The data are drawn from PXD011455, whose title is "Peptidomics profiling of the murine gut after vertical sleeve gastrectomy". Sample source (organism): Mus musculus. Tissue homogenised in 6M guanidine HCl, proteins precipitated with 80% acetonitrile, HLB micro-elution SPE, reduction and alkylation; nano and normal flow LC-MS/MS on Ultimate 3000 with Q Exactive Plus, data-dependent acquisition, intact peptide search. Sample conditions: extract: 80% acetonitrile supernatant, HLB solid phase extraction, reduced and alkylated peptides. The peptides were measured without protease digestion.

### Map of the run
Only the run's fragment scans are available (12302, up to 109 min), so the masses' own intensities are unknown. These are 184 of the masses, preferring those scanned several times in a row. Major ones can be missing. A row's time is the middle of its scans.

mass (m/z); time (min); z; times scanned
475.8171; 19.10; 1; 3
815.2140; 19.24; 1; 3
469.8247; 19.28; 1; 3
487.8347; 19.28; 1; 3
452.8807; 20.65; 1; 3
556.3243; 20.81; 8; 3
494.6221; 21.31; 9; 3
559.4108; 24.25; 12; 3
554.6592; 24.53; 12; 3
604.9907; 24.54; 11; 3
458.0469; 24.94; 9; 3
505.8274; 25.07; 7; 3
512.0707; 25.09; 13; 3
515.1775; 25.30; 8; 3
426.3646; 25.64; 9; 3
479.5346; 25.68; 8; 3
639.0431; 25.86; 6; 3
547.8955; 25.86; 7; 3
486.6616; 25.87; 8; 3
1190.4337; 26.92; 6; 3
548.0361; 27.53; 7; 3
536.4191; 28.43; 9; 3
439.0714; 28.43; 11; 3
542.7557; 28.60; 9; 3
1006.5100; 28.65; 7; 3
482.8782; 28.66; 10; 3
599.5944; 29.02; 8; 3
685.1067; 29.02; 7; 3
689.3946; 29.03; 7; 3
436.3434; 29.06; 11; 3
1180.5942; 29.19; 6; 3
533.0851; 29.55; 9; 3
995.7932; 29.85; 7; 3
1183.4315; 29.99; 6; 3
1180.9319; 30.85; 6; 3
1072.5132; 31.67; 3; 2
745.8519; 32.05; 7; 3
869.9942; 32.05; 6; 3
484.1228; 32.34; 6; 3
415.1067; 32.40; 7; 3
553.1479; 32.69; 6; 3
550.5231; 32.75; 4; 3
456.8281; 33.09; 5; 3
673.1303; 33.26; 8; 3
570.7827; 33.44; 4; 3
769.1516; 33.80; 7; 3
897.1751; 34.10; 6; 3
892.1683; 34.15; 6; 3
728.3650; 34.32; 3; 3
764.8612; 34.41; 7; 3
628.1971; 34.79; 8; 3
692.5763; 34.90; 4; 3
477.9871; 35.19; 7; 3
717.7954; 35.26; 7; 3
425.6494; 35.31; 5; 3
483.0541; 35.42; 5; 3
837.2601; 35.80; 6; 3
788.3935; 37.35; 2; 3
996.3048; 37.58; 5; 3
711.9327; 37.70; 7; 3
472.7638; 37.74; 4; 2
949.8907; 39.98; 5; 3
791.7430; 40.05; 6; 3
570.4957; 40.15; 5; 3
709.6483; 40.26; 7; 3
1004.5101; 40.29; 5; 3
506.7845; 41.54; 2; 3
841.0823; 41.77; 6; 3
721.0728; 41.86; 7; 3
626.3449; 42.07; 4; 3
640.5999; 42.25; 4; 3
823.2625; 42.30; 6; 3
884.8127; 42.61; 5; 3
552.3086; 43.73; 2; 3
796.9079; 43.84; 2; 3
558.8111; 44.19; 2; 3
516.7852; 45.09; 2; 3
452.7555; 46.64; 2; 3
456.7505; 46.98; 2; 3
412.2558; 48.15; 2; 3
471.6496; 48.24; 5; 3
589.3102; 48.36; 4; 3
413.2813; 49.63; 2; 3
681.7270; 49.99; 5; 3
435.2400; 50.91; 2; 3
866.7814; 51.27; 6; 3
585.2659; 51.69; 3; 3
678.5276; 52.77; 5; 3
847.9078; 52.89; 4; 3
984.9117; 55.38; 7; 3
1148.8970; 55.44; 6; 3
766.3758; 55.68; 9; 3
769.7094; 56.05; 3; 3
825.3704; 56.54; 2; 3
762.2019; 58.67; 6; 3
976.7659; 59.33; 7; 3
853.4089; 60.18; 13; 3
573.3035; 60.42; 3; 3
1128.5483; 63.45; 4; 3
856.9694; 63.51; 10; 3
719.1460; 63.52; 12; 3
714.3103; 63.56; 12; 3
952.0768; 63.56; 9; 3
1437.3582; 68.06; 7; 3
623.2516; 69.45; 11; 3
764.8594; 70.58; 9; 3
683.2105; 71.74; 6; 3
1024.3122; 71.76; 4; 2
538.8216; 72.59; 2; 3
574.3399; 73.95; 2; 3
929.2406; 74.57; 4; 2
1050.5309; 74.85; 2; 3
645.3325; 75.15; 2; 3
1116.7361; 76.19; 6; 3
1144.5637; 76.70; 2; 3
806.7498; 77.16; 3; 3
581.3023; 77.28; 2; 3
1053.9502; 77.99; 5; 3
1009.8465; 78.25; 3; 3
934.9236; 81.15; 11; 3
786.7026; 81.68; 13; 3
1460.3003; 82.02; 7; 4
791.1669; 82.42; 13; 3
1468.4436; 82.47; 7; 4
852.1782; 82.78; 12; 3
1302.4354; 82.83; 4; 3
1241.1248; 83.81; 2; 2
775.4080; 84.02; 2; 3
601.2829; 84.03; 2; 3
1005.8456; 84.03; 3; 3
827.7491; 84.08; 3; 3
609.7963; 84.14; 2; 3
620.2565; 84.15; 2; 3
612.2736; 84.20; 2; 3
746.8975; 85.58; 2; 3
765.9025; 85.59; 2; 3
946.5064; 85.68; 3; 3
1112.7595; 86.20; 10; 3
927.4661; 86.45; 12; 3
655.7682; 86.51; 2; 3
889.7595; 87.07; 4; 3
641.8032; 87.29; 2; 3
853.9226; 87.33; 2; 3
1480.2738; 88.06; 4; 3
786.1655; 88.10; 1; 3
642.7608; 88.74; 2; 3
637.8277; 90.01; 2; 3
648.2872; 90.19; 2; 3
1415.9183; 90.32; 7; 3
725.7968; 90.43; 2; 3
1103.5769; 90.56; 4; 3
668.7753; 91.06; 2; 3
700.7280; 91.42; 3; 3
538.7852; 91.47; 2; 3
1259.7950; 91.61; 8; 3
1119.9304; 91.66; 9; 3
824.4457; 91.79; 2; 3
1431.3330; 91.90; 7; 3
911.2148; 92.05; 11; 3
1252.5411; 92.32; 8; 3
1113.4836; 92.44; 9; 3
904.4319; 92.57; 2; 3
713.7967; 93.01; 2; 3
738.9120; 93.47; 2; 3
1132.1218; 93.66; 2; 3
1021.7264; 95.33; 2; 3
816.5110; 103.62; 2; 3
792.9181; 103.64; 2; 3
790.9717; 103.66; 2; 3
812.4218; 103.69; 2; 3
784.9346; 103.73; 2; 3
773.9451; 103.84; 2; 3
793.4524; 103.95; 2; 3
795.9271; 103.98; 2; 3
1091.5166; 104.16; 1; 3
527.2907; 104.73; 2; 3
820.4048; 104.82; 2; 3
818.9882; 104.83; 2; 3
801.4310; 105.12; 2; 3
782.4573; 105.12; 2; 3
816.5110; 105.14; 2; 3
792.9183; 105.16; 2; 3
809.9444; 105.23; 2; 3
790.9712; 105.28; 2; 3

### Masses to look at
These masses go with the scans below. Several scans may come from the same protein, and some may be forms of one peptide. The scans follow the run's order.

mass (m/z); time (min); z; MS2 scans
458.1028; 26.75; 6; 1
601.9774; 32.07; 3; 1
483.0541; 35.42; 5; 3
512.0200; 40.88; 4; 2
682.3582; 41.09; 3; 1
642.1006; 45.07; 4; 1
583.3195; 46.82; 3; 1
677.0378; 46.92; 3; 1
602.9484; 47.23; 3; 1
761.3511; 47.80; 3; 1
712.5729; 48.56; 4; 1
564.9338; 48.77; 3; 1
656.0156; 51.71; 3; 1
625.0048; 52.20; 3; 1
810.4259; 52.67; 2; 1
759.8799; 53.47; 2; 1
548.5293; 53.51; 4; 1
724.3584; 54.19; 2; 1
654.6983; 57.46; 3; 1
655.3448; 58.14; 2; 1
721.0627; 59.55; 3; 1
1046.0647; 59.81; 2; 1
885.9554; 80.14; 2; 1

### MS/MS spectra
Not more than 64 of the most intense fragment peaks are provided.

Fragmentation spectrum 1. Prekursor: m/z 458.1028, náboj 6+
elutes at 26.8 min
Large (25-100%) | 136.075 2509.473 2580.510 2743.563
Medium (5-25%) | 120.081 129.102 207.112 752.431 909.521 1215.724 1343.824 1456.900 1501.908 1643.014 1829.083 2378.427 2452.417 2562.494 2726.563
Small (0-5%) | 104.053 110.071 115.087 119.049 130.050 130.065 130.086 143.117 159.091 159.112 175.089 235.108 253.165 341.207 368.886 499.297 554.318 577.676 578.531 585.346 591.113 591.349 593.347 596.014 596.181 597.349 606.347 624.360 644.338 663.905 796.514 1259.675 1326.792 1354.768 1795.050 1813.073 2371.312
Peak identities: 1215.724 [y10] | 1343.824 [y11 +K] | 1456.900 [y12 +L] | 1643.014 [y14 +SV] | 1829.083 [y15 +W] | 2378.427 [y19] | 2509.473 [y20 +M] | 2580.510 [y21 +A] | 235.108 [b2 +YA] | 644.338 [b10(2+)] | 129.102 [y1-H2O] | 130.086 [y1-NH3] | 1326.792 [y11-NH3] | 663.905 [y11-NH3(2+)] | 2562.494 [y21-H2O] | 207.112 [a2] | 2743.563 [precursor] | 104.053 [immonium M] | 110.071 [immonium H] | 136.075 [immonium Y] | 159.091 [immonium W]
Interpretation: YAMKRHKWSVLKSRKLAYRPPK
ID confidence: 90%
Protein: Cytochrome c1, heme protein, mitochondrial (Cyc1, Q9D0M3)

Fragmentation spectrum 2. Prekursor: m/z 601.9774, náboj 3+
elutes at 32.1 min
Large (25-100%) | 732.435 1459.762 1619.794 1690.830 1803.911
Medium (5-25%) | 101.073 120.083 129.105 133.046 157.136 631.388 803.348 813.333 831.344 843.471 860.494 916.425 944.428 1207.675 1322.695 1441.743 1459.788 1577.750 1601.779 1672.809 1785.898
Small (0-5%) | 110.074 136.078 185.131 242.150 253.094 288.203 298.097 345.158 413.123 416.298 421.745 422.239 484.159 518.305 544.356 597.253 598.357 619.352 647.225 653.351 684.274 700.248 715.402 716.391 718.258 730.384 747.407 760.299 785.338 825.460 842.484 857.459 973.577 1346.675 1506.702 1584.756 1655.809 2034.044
Peak identities: 288.203 [y2 +RI] | 416.298 [y3 +K] | 544.356 [y4 +Q] | 631.388 [y5 +S] | 732.435 [y6 +T] | 860.494 [y7 +Q] | 973.577 [y8 +I] | 1207.675 [y10 +SF] | 1322.695 [y11 +D] | 1459.762 [y12 +H] | 730.384 [y12(2+)] | 1619.794 [y13 +C[Carbamidomethyl]] | 1690.830 [y14 +A] | 345.158 [b3 +IAC[Carbamidomethyl]] | 684.274 [b6 +HDS] | 831.344 [b7 +F] | 944.428 [b8 +I] | 1672.809 [b14] | 715.402 [y6-NH3] | 842.484 [y7-H2O] | 843.471 [y7-NH3] | 421.745 [y7-H2O(2+)] | 422.239 [y7-NH3(2+)] | 1441.743 [y12-H2O] | 1601.779 [y13-H2O] | 813.333 [b7-H2O] | 803.348 [a7] | 1803.911 [precursor] | 242.150 [int(IQ)] | 253.094 [int(HD)] | 298.097 [int(C[Carbamidomethyl]H)] | 413.123 [int(C[Carbamidomethyl]HD)] | 484.159 [int(AC[Carbamidomethyl]HD)]
Interpretation: IAC[Carbamidomethyl]HDSFIQTSQKRI
ID confidence: 99%
Protein: Protein S100-A11 (S100a11, P50543)

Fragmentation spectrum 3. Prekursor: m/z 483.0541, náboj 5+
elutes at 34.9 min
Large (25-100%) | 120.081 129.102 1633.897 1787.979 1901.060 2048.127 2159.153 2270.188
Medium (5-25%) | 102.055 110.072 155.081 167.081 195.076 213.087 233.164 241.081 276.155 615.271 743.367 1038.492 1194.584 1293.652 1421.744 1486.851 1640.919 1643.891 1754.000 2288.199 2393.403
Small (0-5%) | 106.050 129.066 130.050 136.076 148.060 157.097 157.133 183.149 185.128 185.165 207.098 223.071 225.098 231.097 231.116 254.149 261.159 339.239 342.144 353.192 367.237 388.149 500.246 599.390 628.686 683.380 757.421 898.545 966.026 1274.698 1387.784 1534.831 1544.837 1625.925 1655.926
Peak identities: 1038.492 [y8] | 1274.698 [b12] | 1486.851 [b14 +VI] | 1633.897 [b15 +F] | 129.066 [y1-H2O] | 130.050 [y1-NH3] | 102.055 [immonium E] | 120.081 [immonium F]
Interpretation: TTAKATLTQMLNVIFTRMENQ
ID confidence: 45%
Other contenders: M[Oxidation]RRQKSIDSRIFLSGITEEE 15%
More than one sequence is compatible with the scan.
Protein: Brefeldin A-inhibited guanine nucleotide-exchange protein 2 (Arfgef2, A2A5R2), if the peptide is right

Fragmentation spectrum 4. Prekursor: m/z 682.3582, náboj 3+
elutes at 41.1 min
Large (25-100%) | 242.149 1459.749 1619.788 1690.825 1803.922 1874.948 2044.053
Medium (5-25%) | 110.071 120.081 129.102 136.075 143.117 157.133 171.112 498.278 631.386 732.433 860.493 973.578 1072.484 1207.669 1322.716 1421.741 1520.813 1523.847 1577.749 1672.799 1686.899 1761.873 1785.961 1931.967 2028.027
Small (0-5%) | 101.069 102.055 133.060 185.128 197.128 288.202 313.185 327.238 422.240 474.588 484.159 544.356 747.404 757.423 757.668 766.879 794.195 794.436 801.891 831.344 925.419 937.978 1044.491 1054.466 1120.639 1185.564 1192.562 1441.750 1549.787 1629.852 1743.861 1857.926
Against scan 2, this peptide measures about 241.14 Da heavier. Shared peaks include that scan's y5, y6, y7, y8, y10, y12, y13 and y14. Moved by the same mass: scan 2's b6 to 925.419 (b9 here), b7 to 1072.484 (b10 here), b8 to 1185.564 (b11 here).
Peak identities: 288.202 [y2 +RI] | 544.356 [y4 +QK] | 631.386 [y5 +S] | 732.433 [y6 +T] | 860.493 [y7 +Q] | 973.578 [y8 +I] | 1120.639 [y9 +F] | 1207.669 [y10 +S] | 1459.749 [y12 +HD] | 1619.788 [y13 +C[Carbamidomethyl]] | 1690.825 [y14 +A] | 1803.922 [y15 +I] | 1874.948 [y16 +A] | 937.978 [y16(2+)] | 171.112 [b2 +GL] | 242.149 [b3 +A] | 925.419 [b9] | 1072.484 [b10 +F] | 1185.564 [b11 +I] | 422.240 [y7-NH3(2+)] | 1441.750 [y12-H2O] | 801.891 [y13-NH3(2+)] | 1857.926 [y16-NH3] | 1054.466 [b10-H2O] | 143.117 [a2] | 1044.491 [a10] | 157.133 [int(LA-CO)] | 185.128 [int(LA)] | 484.159 [int(AC[Carbamidomethyl]HD)] | 101.069 [immonium Q] | 110.071 [immonium H] | 120.081 [immonium F]
Interpretation: GLAIAC[Carbamidomethyl]HDSFIQTSQKRI
ID confidence: 99%
Protein: Protein S100-A11 (S100a11, P50543)

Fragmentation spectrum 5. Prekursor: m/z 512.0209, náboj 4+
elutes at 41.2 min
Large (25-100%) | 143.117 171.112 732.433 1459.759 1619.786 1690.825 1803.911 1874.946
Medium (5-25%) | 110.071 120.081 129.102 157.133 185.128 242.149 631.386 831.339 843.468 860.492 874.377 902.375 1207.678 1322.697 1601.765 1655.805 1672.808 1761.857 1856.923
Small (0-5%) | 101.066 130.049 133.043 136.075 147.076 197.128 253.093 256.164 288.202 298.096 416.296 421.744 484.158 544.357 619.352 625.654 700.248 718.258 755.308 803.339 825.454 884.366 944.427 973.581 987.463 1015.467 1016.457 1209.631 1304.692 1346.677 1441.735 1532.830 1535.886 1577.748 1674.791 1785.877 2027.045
The same neutral mass as scan 4, in a different charge state and at about the same time. The peaks in common include that scan's y7, y8, y10, y12, y13, y14, y15 and y16.
Peak identities: 288.202 [y2 +RI] | 416.296 [y3 +K] | 544.357 [y4 +Q] | 631.386 [y5 +S] | 732.433 [y6 +T] | 860.492 [y7 +Q] | 973.581 [y8 +I] | 1207.678 [y10 +SF] | 1322.697 [y11 +D] | 1459.759 [y12 +H] | 1619.786 [y13 +C[Carbamidomethyl]] | 1690.825 [y14 +A] | 1803.911 [y15 +I] | 1874.946 [y16 +A] | 625.654 [y16(3+)] | 171.112 [b2 +GL] | 242.149 [b3 +A] | 843.468 [y7-NH3] | 421.744 [y7-H2O(2+)] | 1304.692 [y11-H2O] | 1601.765 [y13-H2O] | 1672.808 [y14-H2O] | 1856.923 [y16-H2O] | 143.117 [a2] | 157.133 [int(LA-CO)] | 185.128 [int(LA)] | 253.093 [int(HD)] | 256.164 [int(AIA)] | 298.096 [int(C[Carbamidomethyl]H)] | 484.158 [int(AC[Carbamidomethyl]HD)] | 110.071 [immonium H] | 120.081 [immonium F] | 133.043 [immonium C(cam)]
Interpretation: GLAIAC[Carbamidomethyl]HDSFIQTSQKRI
ID confidence: 99%
Protein: Protein S100-A11 (S100a11, P50543)

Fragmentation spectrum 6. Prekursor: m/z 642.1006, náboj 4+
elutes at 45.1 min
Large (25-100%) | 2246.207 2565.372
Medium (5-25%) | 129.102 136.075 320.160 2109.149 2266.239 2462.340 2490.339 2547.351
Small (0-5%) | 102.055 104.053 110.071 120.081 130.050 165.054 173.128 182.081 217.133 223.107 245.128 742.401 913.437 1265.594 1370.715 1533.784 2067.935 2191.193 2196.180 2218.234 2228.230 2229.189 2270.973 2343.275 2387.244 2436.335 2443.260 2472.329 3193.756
Peak identities: 223.107 [y2 +FG] | 320.160 [y3 +P] | 2266.239 [y19] | 2436.335 [y21 +GI] | 130.050 [b1 +[Acetyl]-S] | 2109.149 [b18] | 2246.207 [b19 +H] | 2343.275 [b20 +P] | 2490.339 [b21 +F] | 2228.230 [b19-H2O] | 2229.189 [b19-NH3] | 2472.329 [b21-H2O] | 102.055 [a1] | 2218.234 [a19] | 2462.340 [a21] | 2565.372 [precursor] | 110.071 [immonium H] | 120.081 [immonium F]
Interpretation: [Acetyl]-SGIALSRLAQERKAWRKDHPFG
ID confidence: 90%
Protein: SUMO-conjugating enzyme UBC9 (Ube2i, P63280)

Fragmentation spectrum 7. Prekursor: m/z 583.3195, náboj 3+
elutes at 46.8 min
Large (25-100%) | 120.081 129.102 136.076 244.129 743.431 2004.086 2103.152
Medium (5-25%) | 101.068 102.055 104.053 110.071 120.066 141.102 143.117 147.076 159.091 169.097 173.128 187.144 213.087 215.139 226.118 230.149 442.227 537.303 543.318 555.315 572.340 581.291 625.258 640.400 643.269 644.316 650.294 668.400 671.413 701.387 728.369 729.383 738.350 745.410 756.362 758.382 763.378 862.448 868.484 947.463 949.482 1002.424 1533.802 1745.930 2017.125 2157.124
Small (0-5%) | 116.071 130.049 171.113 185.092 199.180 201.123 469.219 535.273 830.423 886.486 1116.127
Peak identities: 120.066 [y1 +T] | 535.273 [y5] | 650.294 [y6 +D] | 763.378 [y7 +I] | 862.448 [y8 +V] | 949.482 [y9 +S] | 1533.802 [y14] | 215.139 [b2 +TL] | 572.340 [b5 +KTQ] | 671.413 [b6 +V] | 886.486 [b8 +QS] | 102.055 [y1-H2O] | 644.316 [y12-NH3(2+)] | 555.315 [b5-NH3] | 868.484 [b8-H2O] | 187.144 [a2]
Interpretation: TLKTQVQSVIDKASET
ID confidence: 99%
Protein: Apolipoprotein A-I (Apoa1, Q00623)

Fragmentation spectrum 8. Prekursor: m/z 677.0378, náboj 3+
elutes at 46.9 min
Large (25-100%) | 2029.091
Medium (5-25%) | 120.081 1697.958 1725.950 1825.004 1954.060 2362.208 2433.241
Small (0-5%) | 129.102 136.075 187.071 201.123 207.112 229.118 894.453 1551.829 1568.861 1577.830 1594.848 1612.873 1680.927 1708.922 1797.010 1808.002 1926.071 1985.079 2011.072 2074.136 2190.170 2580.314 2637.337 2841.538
Peak identities: 1612.873 [b13] | 1725.950 [b14 +I] | 1825.004 [b15 +V] | 1954.060 [b16 +E] | 187.071 [y2-H2O] | 1594.848 [b13-H2O] | 1708.922 [b14-NH3] | 1808.002 [b15-NH3] | 1697.958 [a14] | 1926.071 [a16] | 2029.091 [precursor] | 120.081 [immonium F] | 136.075 [immonium Y]
Interpretation: RINRYGYFRATITIVEG
ID confidence: 90%
Protein: Transmembrane glycoprotein NMB (Gpnmb, Q99P91)

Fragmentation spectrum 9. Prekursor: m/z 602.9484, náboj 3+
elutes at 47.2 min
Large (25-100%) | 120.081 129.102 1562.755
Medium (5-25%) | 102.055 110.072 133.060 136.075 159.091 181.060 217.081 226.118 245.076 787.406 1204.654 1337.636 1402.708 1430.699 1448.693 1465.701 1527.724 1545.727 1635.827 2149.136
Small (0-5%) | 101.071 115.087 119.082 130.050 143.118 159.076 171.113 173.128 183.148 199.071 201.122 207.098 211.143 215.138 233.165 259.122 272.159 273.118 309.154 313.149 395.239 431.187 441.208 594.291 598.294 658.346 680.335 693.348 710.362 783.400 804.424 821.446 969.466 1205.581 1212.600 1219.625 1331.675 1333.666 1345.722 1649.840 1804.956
Peak identities: 133.060 [y1 +N] | 594.291 [y5] | 693.348 [y6 +V] | 821.446 [y7 +K] | 1337.636 [y11] | 1465.701 [y12 +Q] | 1562.755 [y13 +P] | 245.076 [b2 +DE] | 804.424 [y7-NH3] | 1448.693 [y12-NH3] | 1545.727 [y13-NH3] | 217.081 [a2] | 226.118 [int(PQ)] | 313.149 [int(PQS)] | 441.208 [int(PQSQ)] | 101.071 [immonium Q] | 102.055 [immonium E] | 120.081 [immonium F] | 159.091 [immonium W]
Interpretation: DEPQSQWDKVKDFAN
ID confidence: 99%
Protein: Apolipoprotein A-I (Apoa1, Q00623)

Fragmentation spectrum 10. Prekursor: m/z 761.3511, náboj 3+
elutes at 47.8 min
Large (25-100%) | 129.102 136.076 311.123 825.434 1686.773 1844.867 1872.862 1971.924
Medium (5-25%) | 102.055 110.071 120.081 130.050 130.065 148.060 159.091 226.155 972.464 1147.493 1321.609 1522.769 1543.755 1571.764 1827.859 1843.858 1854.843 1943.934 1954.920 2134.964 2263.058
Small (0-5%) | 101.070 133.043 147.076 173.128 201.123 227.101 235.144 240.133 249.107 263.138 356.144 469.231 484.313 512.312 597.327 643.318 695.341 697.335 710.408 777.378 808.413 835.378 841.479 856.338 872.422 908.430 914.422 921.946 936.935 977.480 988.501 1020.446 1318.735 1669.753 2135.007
Peak identities: 148.060 [y1 +E] | 311.123 [y2 +Y] | 226.155 [b2 +KP] | 597.327 [b5 +EEL] | 710.408 [b6 +I] | 825.434 [b7 +D] | 988.501 [b8 +Y] | 1571.764 [b13] | 1686.773 [b14 +D] | 1872.862 [b15 +W] | 936.935 [b15(2+)] | 1971.924 [b16 +V] | 2135.007 [b17 +Y] | 130.050 [y1-H2O] | 1020.446 [y16-NH3(2+)] | 808.413 [b7-NH3] | 777.378 [b13-H2O(2+)] | 1669.753 [b14-NH3] | 835.378 [b14-NH3(2+)] | 1854.843 [b15-H2O] | 1954.920 [b16-NH3] | 1543.755 [a13] | 1844.867 [a15] | 1943.934 [a16] | 227.101 [int(PE)] | 235.144 [int(VY-CO)] | 263.138 [int(VY)] | 356.144 [int(PEE)] | 469.231 [int(PEEL)] | 102.055 [immonium E] | 110.071 [immonium H] | 133.043 [immonium C(cam)] | 136.076 [immonium Y] | 159.091 [immonium W]
Interpretation: KPEELIDYKSC[Carbamidomethyl]AHDWVYE
ID confidence: 99%
Protein: Nucleoside diphosphate kinase B (Nme2, Q01768)

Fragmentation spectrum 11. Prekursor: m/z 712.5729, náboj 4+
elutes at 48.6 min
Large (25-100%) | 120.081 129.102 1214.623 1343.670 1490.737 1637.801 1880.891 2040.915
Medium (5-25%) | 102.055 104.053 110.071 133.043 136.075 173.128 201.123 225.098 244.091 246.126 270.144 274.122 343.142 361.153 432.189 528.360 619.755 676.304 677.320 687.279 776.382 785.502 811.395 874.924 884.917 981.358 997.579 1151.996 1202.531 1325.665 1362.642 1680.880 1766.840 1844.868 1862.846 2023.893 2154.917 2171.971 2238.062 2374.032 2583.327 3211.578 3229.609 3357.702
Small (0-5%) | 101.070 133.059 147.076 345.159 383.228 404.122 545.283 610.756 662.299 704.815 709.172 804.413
Peak identities: 528.360 [y4] | 785.502 [y6 +KE] | 997.579 [y8 +PD] | 1214.623 [y10 +GC[Carbamidomethyl]] | 1343.670 [y11 +E] | 1490.737 [y12 +F] | 1637.801 [y13 +F] | 1766.840 [y14 +E] | 1880.891 [y15 +N] | 2040.915 [y16 +C[Carbamidomethyl]] | 2171.971 [y17 +M] | 1151.996 [y18(2+) +M] | 2374.032 [y19 +A] | 201.123 [b2 +LS] | 361.153 [b3 +C[Carbamidomethyl]] | 545.283 [b5 +IA] | 676.304 [b6 +M] | 129.102 [y1-H2O] | 1325.665 [y11-H2O] | 874.924 [y14-H2O(2+)] | 2023.893 [y16-NH3] | 2154.917 [y17-NH3] | 343.142 [b3-H2O] | 173.128 [a2] | 244.091 [int(NE)] | 246.126 [int(C[Carbamidomethyl]I-CO)] | 274.122 [int(C[Carbamidomethyl]I)] | 345.159 [int(C[Carbamidomethyl]IA)] | 404.122 [int(C[Carbamidomethyl]NE)] | 432.189 [int(SC[Carbamidomethyl]IA)] | 102.055 [immonium E] | 104.053 [immonium M] | 120.081 [immonium F] | 133.043 [immonium C(cam)]
Interpretation: LSC[Carbamidomethyl]IAMMC[Carbamidomethyl]NEFFEGC[Carbamidomethyl]PDKEPRKK
ID confidence: 99%
Protein: Protein S100-A4 (S100a4, P07091)

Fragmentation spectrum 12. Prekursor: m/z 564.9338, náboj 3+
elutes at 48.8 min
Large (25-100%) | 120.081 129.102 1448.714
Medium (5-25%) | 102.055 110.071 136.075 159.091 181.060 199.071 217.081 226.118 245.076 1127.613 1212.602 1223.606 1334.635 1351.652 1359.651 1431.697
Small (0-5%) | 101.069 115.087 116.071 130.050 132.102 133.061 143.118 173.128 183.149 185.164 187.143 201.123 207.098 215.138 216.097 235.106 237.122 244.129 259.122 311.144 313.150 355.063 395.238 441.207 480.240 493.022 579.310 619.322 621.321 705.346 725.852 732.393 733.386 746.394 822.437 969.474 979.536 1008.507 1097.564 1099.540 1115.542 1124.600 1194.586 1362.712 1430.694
Compared with scan 9, the neutral mass is about 114.04 Da lighter. Recurring here: that scan's b2. Moved by the same mass: scan 9's y5 to 480.240 (y4 here), y6 to 579.310 (y5 here), y11 to 1223.606 (y10 here), y12 to 1351.652 (y11 here), y13 to 1448.714 (y12 here).
Peak identities: 237.122 [y2 +FA] | 480.240 [y4 +KD] | 579.310 [y5 +V] | 822.437 [y7 +DK] | 1008.507 [y8 +W] | 1223.606 [y10 +SQ] | 1351.652 [y11 +Q] | 1448.714 [y12 +P] | 245.076 [b2 +DE] | 1334.635 [y11-NH3] | 1430.694 [y12-H2O] | 1431.697 [y12-NH3] | 217.081 [a2] | 216.097 [int(QS)] | 226.118 [int(PQ)] | 244.129 [int(DK)] | 313.150 [int(PQS)] | 441.207 [int(PQSQ)] | 101.069 [immonium Q] | 102.055 [immonium E] | 120.081 [immonium F] | 159.091 [immonium W]
Interpretation: DEPQSQWDKVKDFA
ID confidence: 99%
Protein: Apolipoprotein A-I (Apoa1, Q00623)

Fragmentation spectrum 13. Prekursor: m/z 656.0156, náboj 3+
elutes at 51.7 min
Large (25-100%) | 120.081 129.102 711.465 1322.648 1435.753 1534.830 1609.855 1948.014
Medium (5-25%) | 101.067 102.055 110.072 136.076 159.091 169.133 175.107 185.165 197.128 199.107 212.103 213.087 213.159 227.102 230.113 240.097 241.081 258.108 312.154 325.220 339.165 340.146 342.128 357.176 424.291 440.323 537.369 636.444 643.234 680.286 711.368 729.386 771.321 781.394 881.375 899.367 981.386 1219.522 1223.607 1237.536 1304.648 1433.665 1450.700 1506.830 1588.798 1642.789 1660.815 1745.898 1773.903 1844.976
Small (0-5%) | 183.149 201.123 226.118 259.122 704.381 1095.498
Peak identities: 175.107 [y2 +VG] | 1609.855 [y14] | 258.108 [b2 +QE] | 357.176 [b3 +V] | 240.097 [b2-H2O] | 241.081 [b2-NH3] | 339.165 [b3-H2O] | 340.146 [b3-NH3] | 680.286 [b6-H2O] | 981.386 [b8-H2O] | 1237.536 [b10-H2O] | 1433.665 [b12-H2O] | 1660.815 [b14-H2O] | 1773.903 [b15-H2O] | 230.113 [a2] | 325.220 [int(PVK)] | 342.128 [int(PED)] | 424.291 [int(PVKV)] | 440.323 [int(VKVL)] | 636.444 [int(PVKVLV)] | 643.234 [int(PEDWD)] | 102.055 [immonium E] | 159.091 [immonium W]
Interpretation: QEVPEDWDKQPVKVLVG
ID confidence: 90%
Protein: Protein disulfide-isomerase (P4hb, P09103)

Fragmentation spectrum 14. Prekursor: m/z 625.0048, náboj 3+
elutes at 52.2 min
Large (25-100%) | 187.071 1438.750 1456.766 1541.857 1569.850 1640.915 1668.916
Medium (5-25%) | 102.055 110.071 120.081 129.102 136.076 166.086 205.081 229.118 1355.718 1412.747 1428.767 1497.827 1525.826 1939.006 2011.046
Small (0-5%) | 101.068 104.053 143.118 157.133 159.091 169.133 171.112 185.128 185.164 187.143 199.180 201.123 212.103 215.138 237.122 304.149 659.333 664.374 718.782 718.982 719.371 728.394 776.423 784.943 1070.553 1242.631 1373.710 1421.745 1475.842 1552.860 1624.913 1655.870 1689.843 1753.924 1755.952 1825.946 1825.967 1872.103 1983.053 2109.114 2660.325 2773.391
Compared with scan 8, this peptide measures about 156.10 Da lighter. Moved by the same mass: that scan's b13 to 1456.766 (b12 here), b14 to 1569.850 (b13 here), b15 to 1668.916 (b14 here).
Peak identities: 205.081 [y2 +EG] | 304.149 [y3 +V] | 1070.553 [b8] | 1242.631 [b10 +AT] | 1355.718 [b11 +I] | 1456.766 [b12 +T] | 1569.850 [b13 +I] | 1668.916 [b14 +V] | 187.071 [y2-H2O] | 1438.750 [b12-H2O] | 776.423 [b13-H2O(2+)] | 1428.767 [a12] | 1541.857 [a13] | 1640.915 [a14] | 187.143 [int(TI-CO)] | 201.123 [int(VE-CO)] | 215.138 [int(TI)] | 229.118 [int(VE)] | 102.055 [immonium E] | 120.081 [immonium F] | 136.076 [immonium Y]
Interpretation: INRYGYFRATITIVEG
ID confidence: 90%
Protein: Transmembrane glycoprotein NMB (Gpnmb, Q99P91)

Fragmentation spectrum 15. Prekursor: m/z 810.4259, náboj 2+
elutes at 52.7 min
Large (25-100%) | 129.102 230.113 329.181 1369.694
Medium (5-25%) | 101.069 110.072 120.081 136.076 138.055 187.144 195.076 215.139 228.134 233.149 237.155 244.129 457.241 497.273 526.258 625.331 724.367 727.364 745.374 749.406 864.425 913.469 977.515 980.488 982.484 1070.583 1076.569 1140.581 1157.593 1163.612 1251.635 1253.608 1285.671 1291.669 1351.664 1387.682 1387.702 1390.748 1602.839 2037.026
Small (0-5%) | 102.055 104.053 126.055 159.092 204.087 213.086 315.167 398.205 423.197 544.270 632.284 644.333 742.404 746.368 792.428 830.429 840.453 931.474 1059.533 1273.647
Peak identities: 233.149 [y2 +LT] | 749.406 [y7] | 864.425 [y8 +D] | 977.515 [y9 +I] | 1163.612 [y11 +SV] | 1291.669 [y12 +Q] | 1390.748 [y13 +V] | 230.113 [b2 +TQ] | 329.181 [b3 +V] | 457.241 [b4 +Q] | 544.270 [b5 +S] | 1070.583 [b10] | 1387.702 [b13 +SET] | 102.055 [y1-H2O] | 215.139 [y2-H2O] | 213.086 [b2-NH3] | 526.258 [b5-H2O] | 625.331 [b6-H2O] | 1140.581 [b11-NH3] | 1369.694 [b13-H2O] | 228.134 [int(QV)] | 244.129 [int(DK)] | 315.167 [int(VQS)] | 101.069 [immonium Q]
Interpretation: TQVQSVIDKASETLT
ID confidence: 99%
Protein: Apolipoprotein A-I (Apoa1, Q00623)

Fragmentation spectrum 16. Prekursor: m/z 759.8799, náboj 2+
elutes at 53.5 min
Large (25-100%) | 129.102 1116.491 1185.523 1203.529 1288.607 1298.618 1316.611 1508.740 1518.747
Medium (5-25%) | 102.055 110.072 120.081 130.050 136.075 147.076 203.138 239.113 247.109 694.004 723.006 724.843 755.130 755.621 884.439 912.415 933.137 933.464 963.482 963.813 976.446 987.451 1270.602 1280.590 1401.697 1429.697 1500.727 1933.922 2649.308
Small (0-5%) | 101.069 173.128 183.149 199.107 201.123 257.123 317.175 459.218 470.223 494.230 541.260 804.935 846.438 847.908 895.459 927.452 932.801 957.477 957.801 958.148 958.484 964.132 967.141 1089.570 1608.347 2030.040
Peak identities: 203.138 [y2 +IA] | 199.107 [b2 +PT] | 987.451 [b8] | 494.230 [b8(2+)] | 1116.491 [b9 +E] | 1203.529 [b10 +S] | 1316.611 [b11 +L] | 1429.697 [b12 +I] | 1185.523 [b10-H2O] | 1401.697 [a12] | 1518.747 [precursor] | 102.055 [immonium E]
Interpretation: PTETERC[Carbamidomethyl]IESLIA
ID confidence: 90%
Protein: Protein S100-A11 (S100a11, P50543)

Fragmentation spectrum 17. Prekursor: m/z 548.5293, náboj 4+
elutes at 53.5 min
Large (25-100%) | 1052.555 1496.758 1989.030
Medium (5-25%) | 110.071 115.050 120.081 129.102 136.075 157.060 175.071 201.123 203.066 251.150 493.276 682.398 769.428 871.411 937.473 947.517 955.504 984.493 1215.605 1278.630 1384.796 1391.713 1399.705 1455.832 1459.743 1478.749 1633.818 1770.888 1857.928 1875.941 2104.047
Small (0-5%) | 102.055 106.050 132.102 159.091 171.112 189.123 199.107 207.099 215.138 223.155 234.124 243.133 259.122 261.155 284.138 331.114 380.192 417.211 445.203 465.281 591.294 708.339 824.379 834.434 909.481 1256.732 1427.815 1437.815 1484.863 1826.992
Peak identities: 106.050 [y1 +S] | 682.398 [y6] | 769.428 [y7 +S] | 955.504 [y8 +W] | 1052.555 [y9 +P] | 1399.705 [y12 +PSY] | 1496.758 [y13 +P] | 1633.818 [y14 +H] | 1875.941 [y16 +EL] | 1989.030 [y17 +L] | 2104.047 [y18 +D] | 203.066 [b2 +SD] | 201.123 [y2-H2O] | 1478.749 [y13-H2O] | 1857.928 [y16-H2O] | 175.071 [a2] | 171.112 [int(GL)] | 215.138 [int(LE-CO)] | 223.155 [int(LH-CO)] | 243.133 [int(LE)] | 251.150 [int(LH)] | 284.138 [int(PW)] | 380.192 [int(ELH)] | 445.203 [int(PPSY)] | 493.276 [int(LELH)] | 102.055 [immonium E] | 110.071 [immonium H] | 136.075 [immonium Y] | 159.091 [immonium W]
Interpretation: SDLELHPPSYPWSHRGLLS
ID confidence: 99%
Protein: Cytochrome c1, heme protein, mitochondrial (Cyc1, Q9D0M3)

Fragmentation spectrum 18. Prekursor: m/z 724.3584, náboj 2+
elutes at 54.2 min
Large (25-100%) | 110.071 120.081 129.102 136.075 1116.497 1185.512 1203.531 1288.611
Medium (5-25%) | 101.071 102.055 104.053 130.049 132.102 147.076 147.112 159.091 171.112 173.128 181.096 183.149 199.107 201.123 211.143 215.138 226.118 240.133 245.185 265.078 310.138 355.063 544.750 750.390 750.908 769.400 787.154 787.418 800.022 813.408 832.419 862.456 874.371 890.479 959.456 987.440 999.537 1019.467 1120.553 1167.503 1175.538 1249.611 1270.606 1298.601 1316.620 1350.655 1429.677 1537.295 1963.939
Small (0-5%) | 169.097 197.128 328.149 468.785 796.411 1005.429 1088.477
Relative to scan 16, this peptide measures about 71.04 Da lighter. Recurring here: that scan's b2, b9, b10 and b11.
Peak identities: 132.102 [y1 +I] | 245.185 [y2 +L] | 890.479 [y7] | 1249.611 [y10 +ETE] | 1350.655 [y11 +T] | 199.107 [b2 +PT] | 328.149 [b3 +E] | 874.371 [b7] | 1116.497 [b9 +IE] | 1203.531 [b10 +S] | 1316.620 [b11 +L] | 181.096 [b2-H2O] | 310.138 [b3-H2O] | 1185.512 [b10-H2O] | 1298.601 [b11-H2O] | 171.112 [a2] | 1175.538 [a10] | 1288.611 [a11] | 173.128 [int(SL-CO)] | 201.123 [int(SL)] | 102.055 [immonium E]
Interpretation: PTETERC[Carbamidomethyl]IESLI
ID confidence: 99%
Protein: Protein S100-A11 (S100a11, P50543)

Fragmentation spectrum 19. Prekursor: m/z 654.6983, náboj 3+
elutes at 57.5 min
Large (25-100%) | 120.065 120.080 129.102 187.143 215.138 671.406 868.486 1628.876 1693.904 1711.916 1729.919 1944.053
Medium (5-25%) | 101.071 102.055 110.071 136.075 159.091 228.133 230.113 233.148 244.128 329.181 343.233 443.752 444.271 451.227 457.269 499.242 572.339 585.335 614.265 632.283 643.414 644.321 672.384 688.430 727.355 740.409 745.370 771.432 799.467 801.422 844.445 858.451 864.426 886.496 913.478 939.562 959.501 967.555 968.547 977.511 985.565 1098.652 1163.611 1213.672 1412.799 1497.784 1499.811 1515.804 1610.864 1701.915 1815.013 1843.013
Compared with scan 7, this peptide measures about 214.14 Da heavier. Shared peaks include scan 7's b2, b5, b6, b8 and y1. Shifted by that mass: that scan's y6 to 864.426 (y8 here), y7 to 977.511 (y9 here), y9 to 1163.611 (y11 here).
Peak identities: 120.065 [y1 +T] | 233.148 [y2 +L] | 864.426 [y8] | 977.511 [y9 +I] | 1163.611 [y11 +SV] | 215.138 [b2 +TL] | 343.233 [b3 +K] | 572.339 [b5 +TQ] | 671.406 [b6 +V] | 799.467 [b7 +Q] | 886.496 [b8 +S] | 443.752 [b8(2+)] | 985.565 [b9 +V] | 1098.652 [b10 +I] | 1213.672 [b11 +D] | 1412.799 [b13 +KA] | 1628.876 [b15 +SE] | 1729.919 [b16 +T] | 1843.013 [b17 +L] | 102.055 [y1-H2O] | 959.501 [y9-H2O] | 801.422 [y15-H2O(2+)] | 868.486 [b8-H2O] | 967.555 [b9-H2O] | 968.547 [b9-NH3] | 1610.864 [b15-H2O] | 1711.916 [b16-H2O] | 187.143 [a2] | 643.414 [a6] | 1815.013 [a17] | 228.133 [int(QV)] | 230.113 [int(TQ)] | 244.128 [int(DK)] | 329.181 [int(TQV)] | 101.071 [immonium Q]
Interpretation: TLKTQVQSVIDKASETLT
ID confidence: 99%
Protein: Apolipoprotein A-I (Apoa1, Q00623)

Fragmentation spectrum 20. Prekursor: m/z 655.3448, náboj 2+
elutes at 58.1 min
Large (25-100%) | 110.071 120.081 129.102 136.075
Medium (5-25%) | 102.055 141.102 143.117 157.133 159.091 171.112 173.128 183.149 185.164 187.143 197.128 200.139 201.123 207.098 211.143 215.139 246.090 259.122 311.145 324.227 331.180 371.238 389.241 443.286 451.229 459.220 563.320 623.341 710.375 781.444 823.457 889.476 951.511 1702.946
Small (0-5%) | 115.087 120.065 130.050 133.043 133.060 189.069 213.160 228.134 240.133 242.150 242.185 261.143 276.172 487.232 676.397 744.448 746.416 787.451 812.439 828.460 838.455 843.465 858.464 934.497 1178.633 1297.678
Peak identities: 261.143 [y2 +LE] | 389.241 [y3 +K] | 623.341 [y5 +SF] | 710.375 [y6 +S] | 823.457 [y7 +I] | 951.511 [y8 +Q] | 1178.633 [y11 +GGL] | 189.069 [b2 +MG] | 246.090 [b3 +G] | 487.232 [b5 +LQ] | 130.050 [y1-H2O] | 934.497 [y8-NH3] | 228.134 [int(GGL)] | 102.055 [immonium E] | 120.081 [immonium F]
Interpretation: MGGLQISSFKLE
ID confidence: 99%
Protein: Galectin-2 (Lgals2, Q9CQW5)

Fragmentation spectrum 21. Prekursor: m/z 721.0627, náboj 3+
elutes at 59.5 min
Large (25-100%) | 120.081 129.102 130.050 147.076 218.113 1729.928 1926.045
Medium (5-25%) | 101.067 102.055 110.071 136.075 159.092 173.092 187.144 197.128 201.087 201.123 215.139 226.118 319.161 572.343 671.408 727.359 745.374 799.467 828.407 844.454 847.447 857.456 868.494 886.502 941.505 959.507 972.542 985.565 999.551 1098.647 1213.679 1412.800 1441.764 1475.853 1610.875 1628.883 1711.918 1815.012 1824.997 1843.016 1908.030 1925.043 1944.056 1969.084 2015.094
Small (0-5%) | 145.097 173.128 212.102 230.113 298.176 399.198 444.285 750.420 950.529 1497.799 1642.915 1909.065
Compared with scan 19, the neutral mass is about 199.09 Da heavier. Recurring here: that scan's b8, b9, b10, b11, b13, b15, b16 and b17. Moved by the same mass: that scan's y1 to 319.161 (y3 here).
Peak identities: 147.076 [y1 +Q] | 218.113 [y2 +A] | 319.161 [y3 +T] | 215.139 [b2 +TL] | 444.285 [b4 +KT] | 572.343 [b5 +Q] | 671.408 [b6 +V] | 799.467 [b7 +Q] | 886.502 [b8 +S] | 985.565 [b9 +V] | 1098.647 [b10 +I] | 1213.679 [b11 +D] | 1412.800 [b13 +KA] | 750.420 [b14(2+) +S] | 1628.883 [b15 +E] | 1729.928 [b16 +T] | 1843.016 [b17 +L] | 1944.056 [b18 +T] | 972.542 [b18(2+)] | 2015.094 [b19 +A] | 130.050 [y1-NH3] | 201.087 [y2-NH3] | 197.128 [b2-H2O] | 868.494 [b8-H2O] | 1610.875 [b15-H2O] | 1711.918 [b16-H2O] | 1824.997 [b17-H2O] | 1926.045 [b18-H2O] | 999.551 [b19-NH3(2+)] | 187.144 [a2] | 1815.012 [a17] | 145.097 [int(TA-CO)] | 173.092 [int(TA)] | 212.102 [int(TQ-H2O)] | 230.113 [int(TQ)] | 102.055 [immonium E]
Interpretation: TLKTQVQSVIDKASETLTAQ
ID confidence: 99%
Protein: Apolipoprotein A-I (Apoa1, Q00623)

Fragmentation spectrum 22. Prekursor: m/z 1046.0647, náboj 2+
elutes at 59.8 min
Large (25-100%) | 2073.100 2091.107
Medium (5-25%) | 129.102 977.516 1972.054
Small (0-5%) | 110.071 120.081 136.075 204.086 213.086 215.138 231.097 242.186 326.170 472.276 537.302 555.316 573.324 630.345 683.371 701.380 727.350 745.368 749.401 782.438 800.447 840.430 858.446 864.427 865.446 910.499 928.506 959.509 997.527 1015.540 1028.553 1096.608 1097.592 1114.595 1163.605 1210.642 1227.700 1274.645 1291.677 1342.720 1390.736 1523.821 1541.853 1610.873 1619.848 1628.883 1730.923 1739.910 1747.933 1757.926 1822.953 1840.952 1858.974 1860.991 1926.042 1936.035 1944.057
Relative to scan 19, the neutral mass is about 129.04 Da heavier. Shared peaks include that scan's y8, y9 and y11. Moved by the same mass: that scan's b3 to 472.276 (b4 here), b5 to 701.380 (b6 here), b6 to 800.447 (b7 here), b7 to 928.506 (b8 here), b8 to 1015.540 (b9 here).
Peak identities: 749.401 [y7] | 864.427 [y8 +D] | 977.516 [y9 +I] | 1163.605 [y11 +SV] | 1291.677 [y12 +Q] | 1390.736 [y13 +V] | 1619.848 [y15 +TQ] | 1747.933 [y16 +K] | 231.097 [b2 +ET] | 472.276 [b4 +LK] | 573.324 [b5 +T] | 701.380 [b6 +Q] | 800.447 [b7 +V] | 928.506 [b8 +Q] | 1015.540 [b9 +S] | 1114.595 [b10 +V] | 1227.700 [b11 +I] | 1342.720 [b12 +D] | 1541.853 [b14 +KA] | 1628.883 [b15 +S] | 1757.926 [b16 +E] | 1858.974 [b17 +T] | 1972.054 [b18 +L] | 215.138 [y2-H2O] | 959.509 [y9-H2O] | 1274.645 [y12-NH3] | 1730.923 [y16-NH3] | 1944.057 [y18-H2O] | 213.086 [b2-H2O] | 326.170 [b3-H2O] | 555.316 [b5-H2O] | 683.371 [b6-H2O] | 782.438 [b7-H2O] | 910.499 [b8-H2O] | 997.527 [b9-H2O] | 1096.608 [b10-H2O] | 1097.592 [b10-NH3] | 1523.821 [b14-H2O] | 1610.873 [b15-H2O] | 1739.910 [b16-H2O] | 1840.952 [b17-H2O] | 2091.107 [precursor] | 242.186 [int(LK)]
Interpretation: ETLKTQVQSVIDKASETLT
ID confidence: 99%
Protein: Apolipoprotein A-I (Apoa1, Q00623)

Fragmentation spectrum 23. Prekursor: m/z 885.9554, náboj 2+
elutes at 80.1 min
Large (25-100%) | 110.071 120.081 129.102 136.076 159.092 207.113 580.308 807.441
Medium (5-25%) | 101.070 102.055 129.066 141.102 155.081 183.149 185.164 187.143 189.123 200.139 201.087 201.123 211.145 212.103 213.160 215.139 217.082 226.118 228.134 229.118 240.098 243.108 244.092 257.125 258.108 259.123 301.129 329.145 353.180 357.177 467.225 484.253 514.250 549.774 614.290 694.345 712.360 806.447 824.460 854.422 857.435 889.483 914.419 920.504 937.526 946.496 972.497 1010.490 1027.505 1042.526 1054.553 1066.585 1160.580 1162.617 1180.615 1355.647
Peak identities: 189.123 [y2 +LG] | 257.125 [b2 +QQ] | 484.253 [b4 +LN] | 824.460 [b7 +LNL] | 1066.585 [b9 +LE] | 1180.615 [b10 +N] | 1042.526 [y9-H2O] | 240.098 [b2-NH3] | 353.180 [b3-NH3] | 467.225 [b4-NH3] | 580.308 [b5-NH3] | 694.345 [b6-NH3] | 806.447 [b7-H2O] | 807.441 [b7-NH3] | 920.504 [b8-NH3] | 1162.617 [b10-H2O] | 101.070 [a1] | 357.177 [int(LEN)] | 102.055 [immonium E] | 159.092 [immonium W]
Interpretation: QQLNLNLLENWDTLG
ID confidence: 90%
Protein: Apolipoprotein A-I (Apoa1, Q00623)

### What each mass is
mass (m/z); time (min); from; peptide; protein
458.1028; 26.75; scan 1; YAMKRHKWSVLKSRKLAYRPPK; Cyc1
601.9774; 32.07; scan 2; IAC[Carbamidomethyl]HDSFIQTSQKRI; S100a11
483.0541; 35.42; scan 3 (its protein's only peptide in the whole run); TTAKATLTQMLNVIFTRMENQ (only a guess); Arfgef2, if the peptide is right (rests on one peptide)
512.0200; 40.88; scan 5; GLAIAC[Carbamidomethyl]HDSFIQTSQKRI; S100a11
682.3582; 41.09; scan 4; GLAIAC[Carbamidomethyl]HDSFIQTSQKRI; S100a11
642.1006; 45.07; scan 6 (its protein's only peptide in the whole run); [Acetyl]-SGIALSRLAQERKAWRKDHPFG; Ube2i (rests on one peptide)
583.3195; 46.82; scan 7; TLKTQVQSVIDKASET; Apoa1
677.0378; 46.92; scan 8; RINRYGYFRATITIVEG; Gpnmb
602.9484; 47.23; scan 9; DEPQSQWDKVKDFAN; Apoa1
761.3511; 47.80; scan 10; KPEELIDYKSC[Carbamidomethyl]AHDWVYE; Nme2
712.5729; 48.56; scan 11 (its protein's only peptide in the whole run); LSC[Carbamidomethyl]IAMMC[Carbamidomethyl]NEFFEGC[Carbamidomethyl]PDKEPRKK; S100a4 (rests on one peptide)
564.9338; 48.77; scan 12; DEPQSQWDKVKDFA; Apoa1
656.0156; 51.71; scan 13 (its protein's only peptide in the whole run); QEVPEDWDKQPVKVLVG; P4hb (rests on one peptide)
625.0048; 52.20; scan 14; INRYGYFRATITIVEG; Gpnmb
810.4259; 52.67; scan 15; TQVQSVIDKASETLT; Apoa1
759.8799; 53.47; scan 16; PTETERC[Carbamidomethyl]IESLIA; S100a11
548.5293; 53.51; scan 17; SDLELHPPSYPWSHRGLLS; Cyc1
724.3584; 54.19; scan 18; PTETERC[Carbamidomethyl]IESLI; S100a11
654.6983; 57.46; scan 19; TLKTQVQSVIDKASETLT; Apoa1
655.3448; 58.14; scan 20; MGGLQISSFKLE; Lgals2
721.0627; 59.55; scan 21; TLKTQVQSVIDKASETLTAQ; Apoa1
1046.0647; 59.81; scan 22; ETLKTQVQSVIDKASETLT; Apoa1
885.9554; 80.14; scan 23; QQLNLNLLENWDTLG; Apoa1

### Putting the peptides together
- Scans 1 and 17: 2 peptides of Cytochrome c1, heme protein, mitochondrial (Cyc1, Q9D0M3). These scans cover residues 85-103 and 304-325 of its 325 residues.
- Scans 2, 4, 5, 16 and 18: 4 peptides of Protein S100-A11 (S100a11, P50543). These scans cover residues 2-14 and 81-98 of its 98 residues.
- Scans 7, 9, 12, 15, 19, 21, 22 and 23: 8 peptides of Apolipoprotein A-I (Apoa1, Q00623). These scans cover residues 25-39, 63-77 and 244-264 of its 264 residues.
- Scans 8 and 14: 2 peptides of Transmembrane glycoprotein NMB (Gpnmb, Q99P91). These scans cover residues 374-390 of its 574 residues.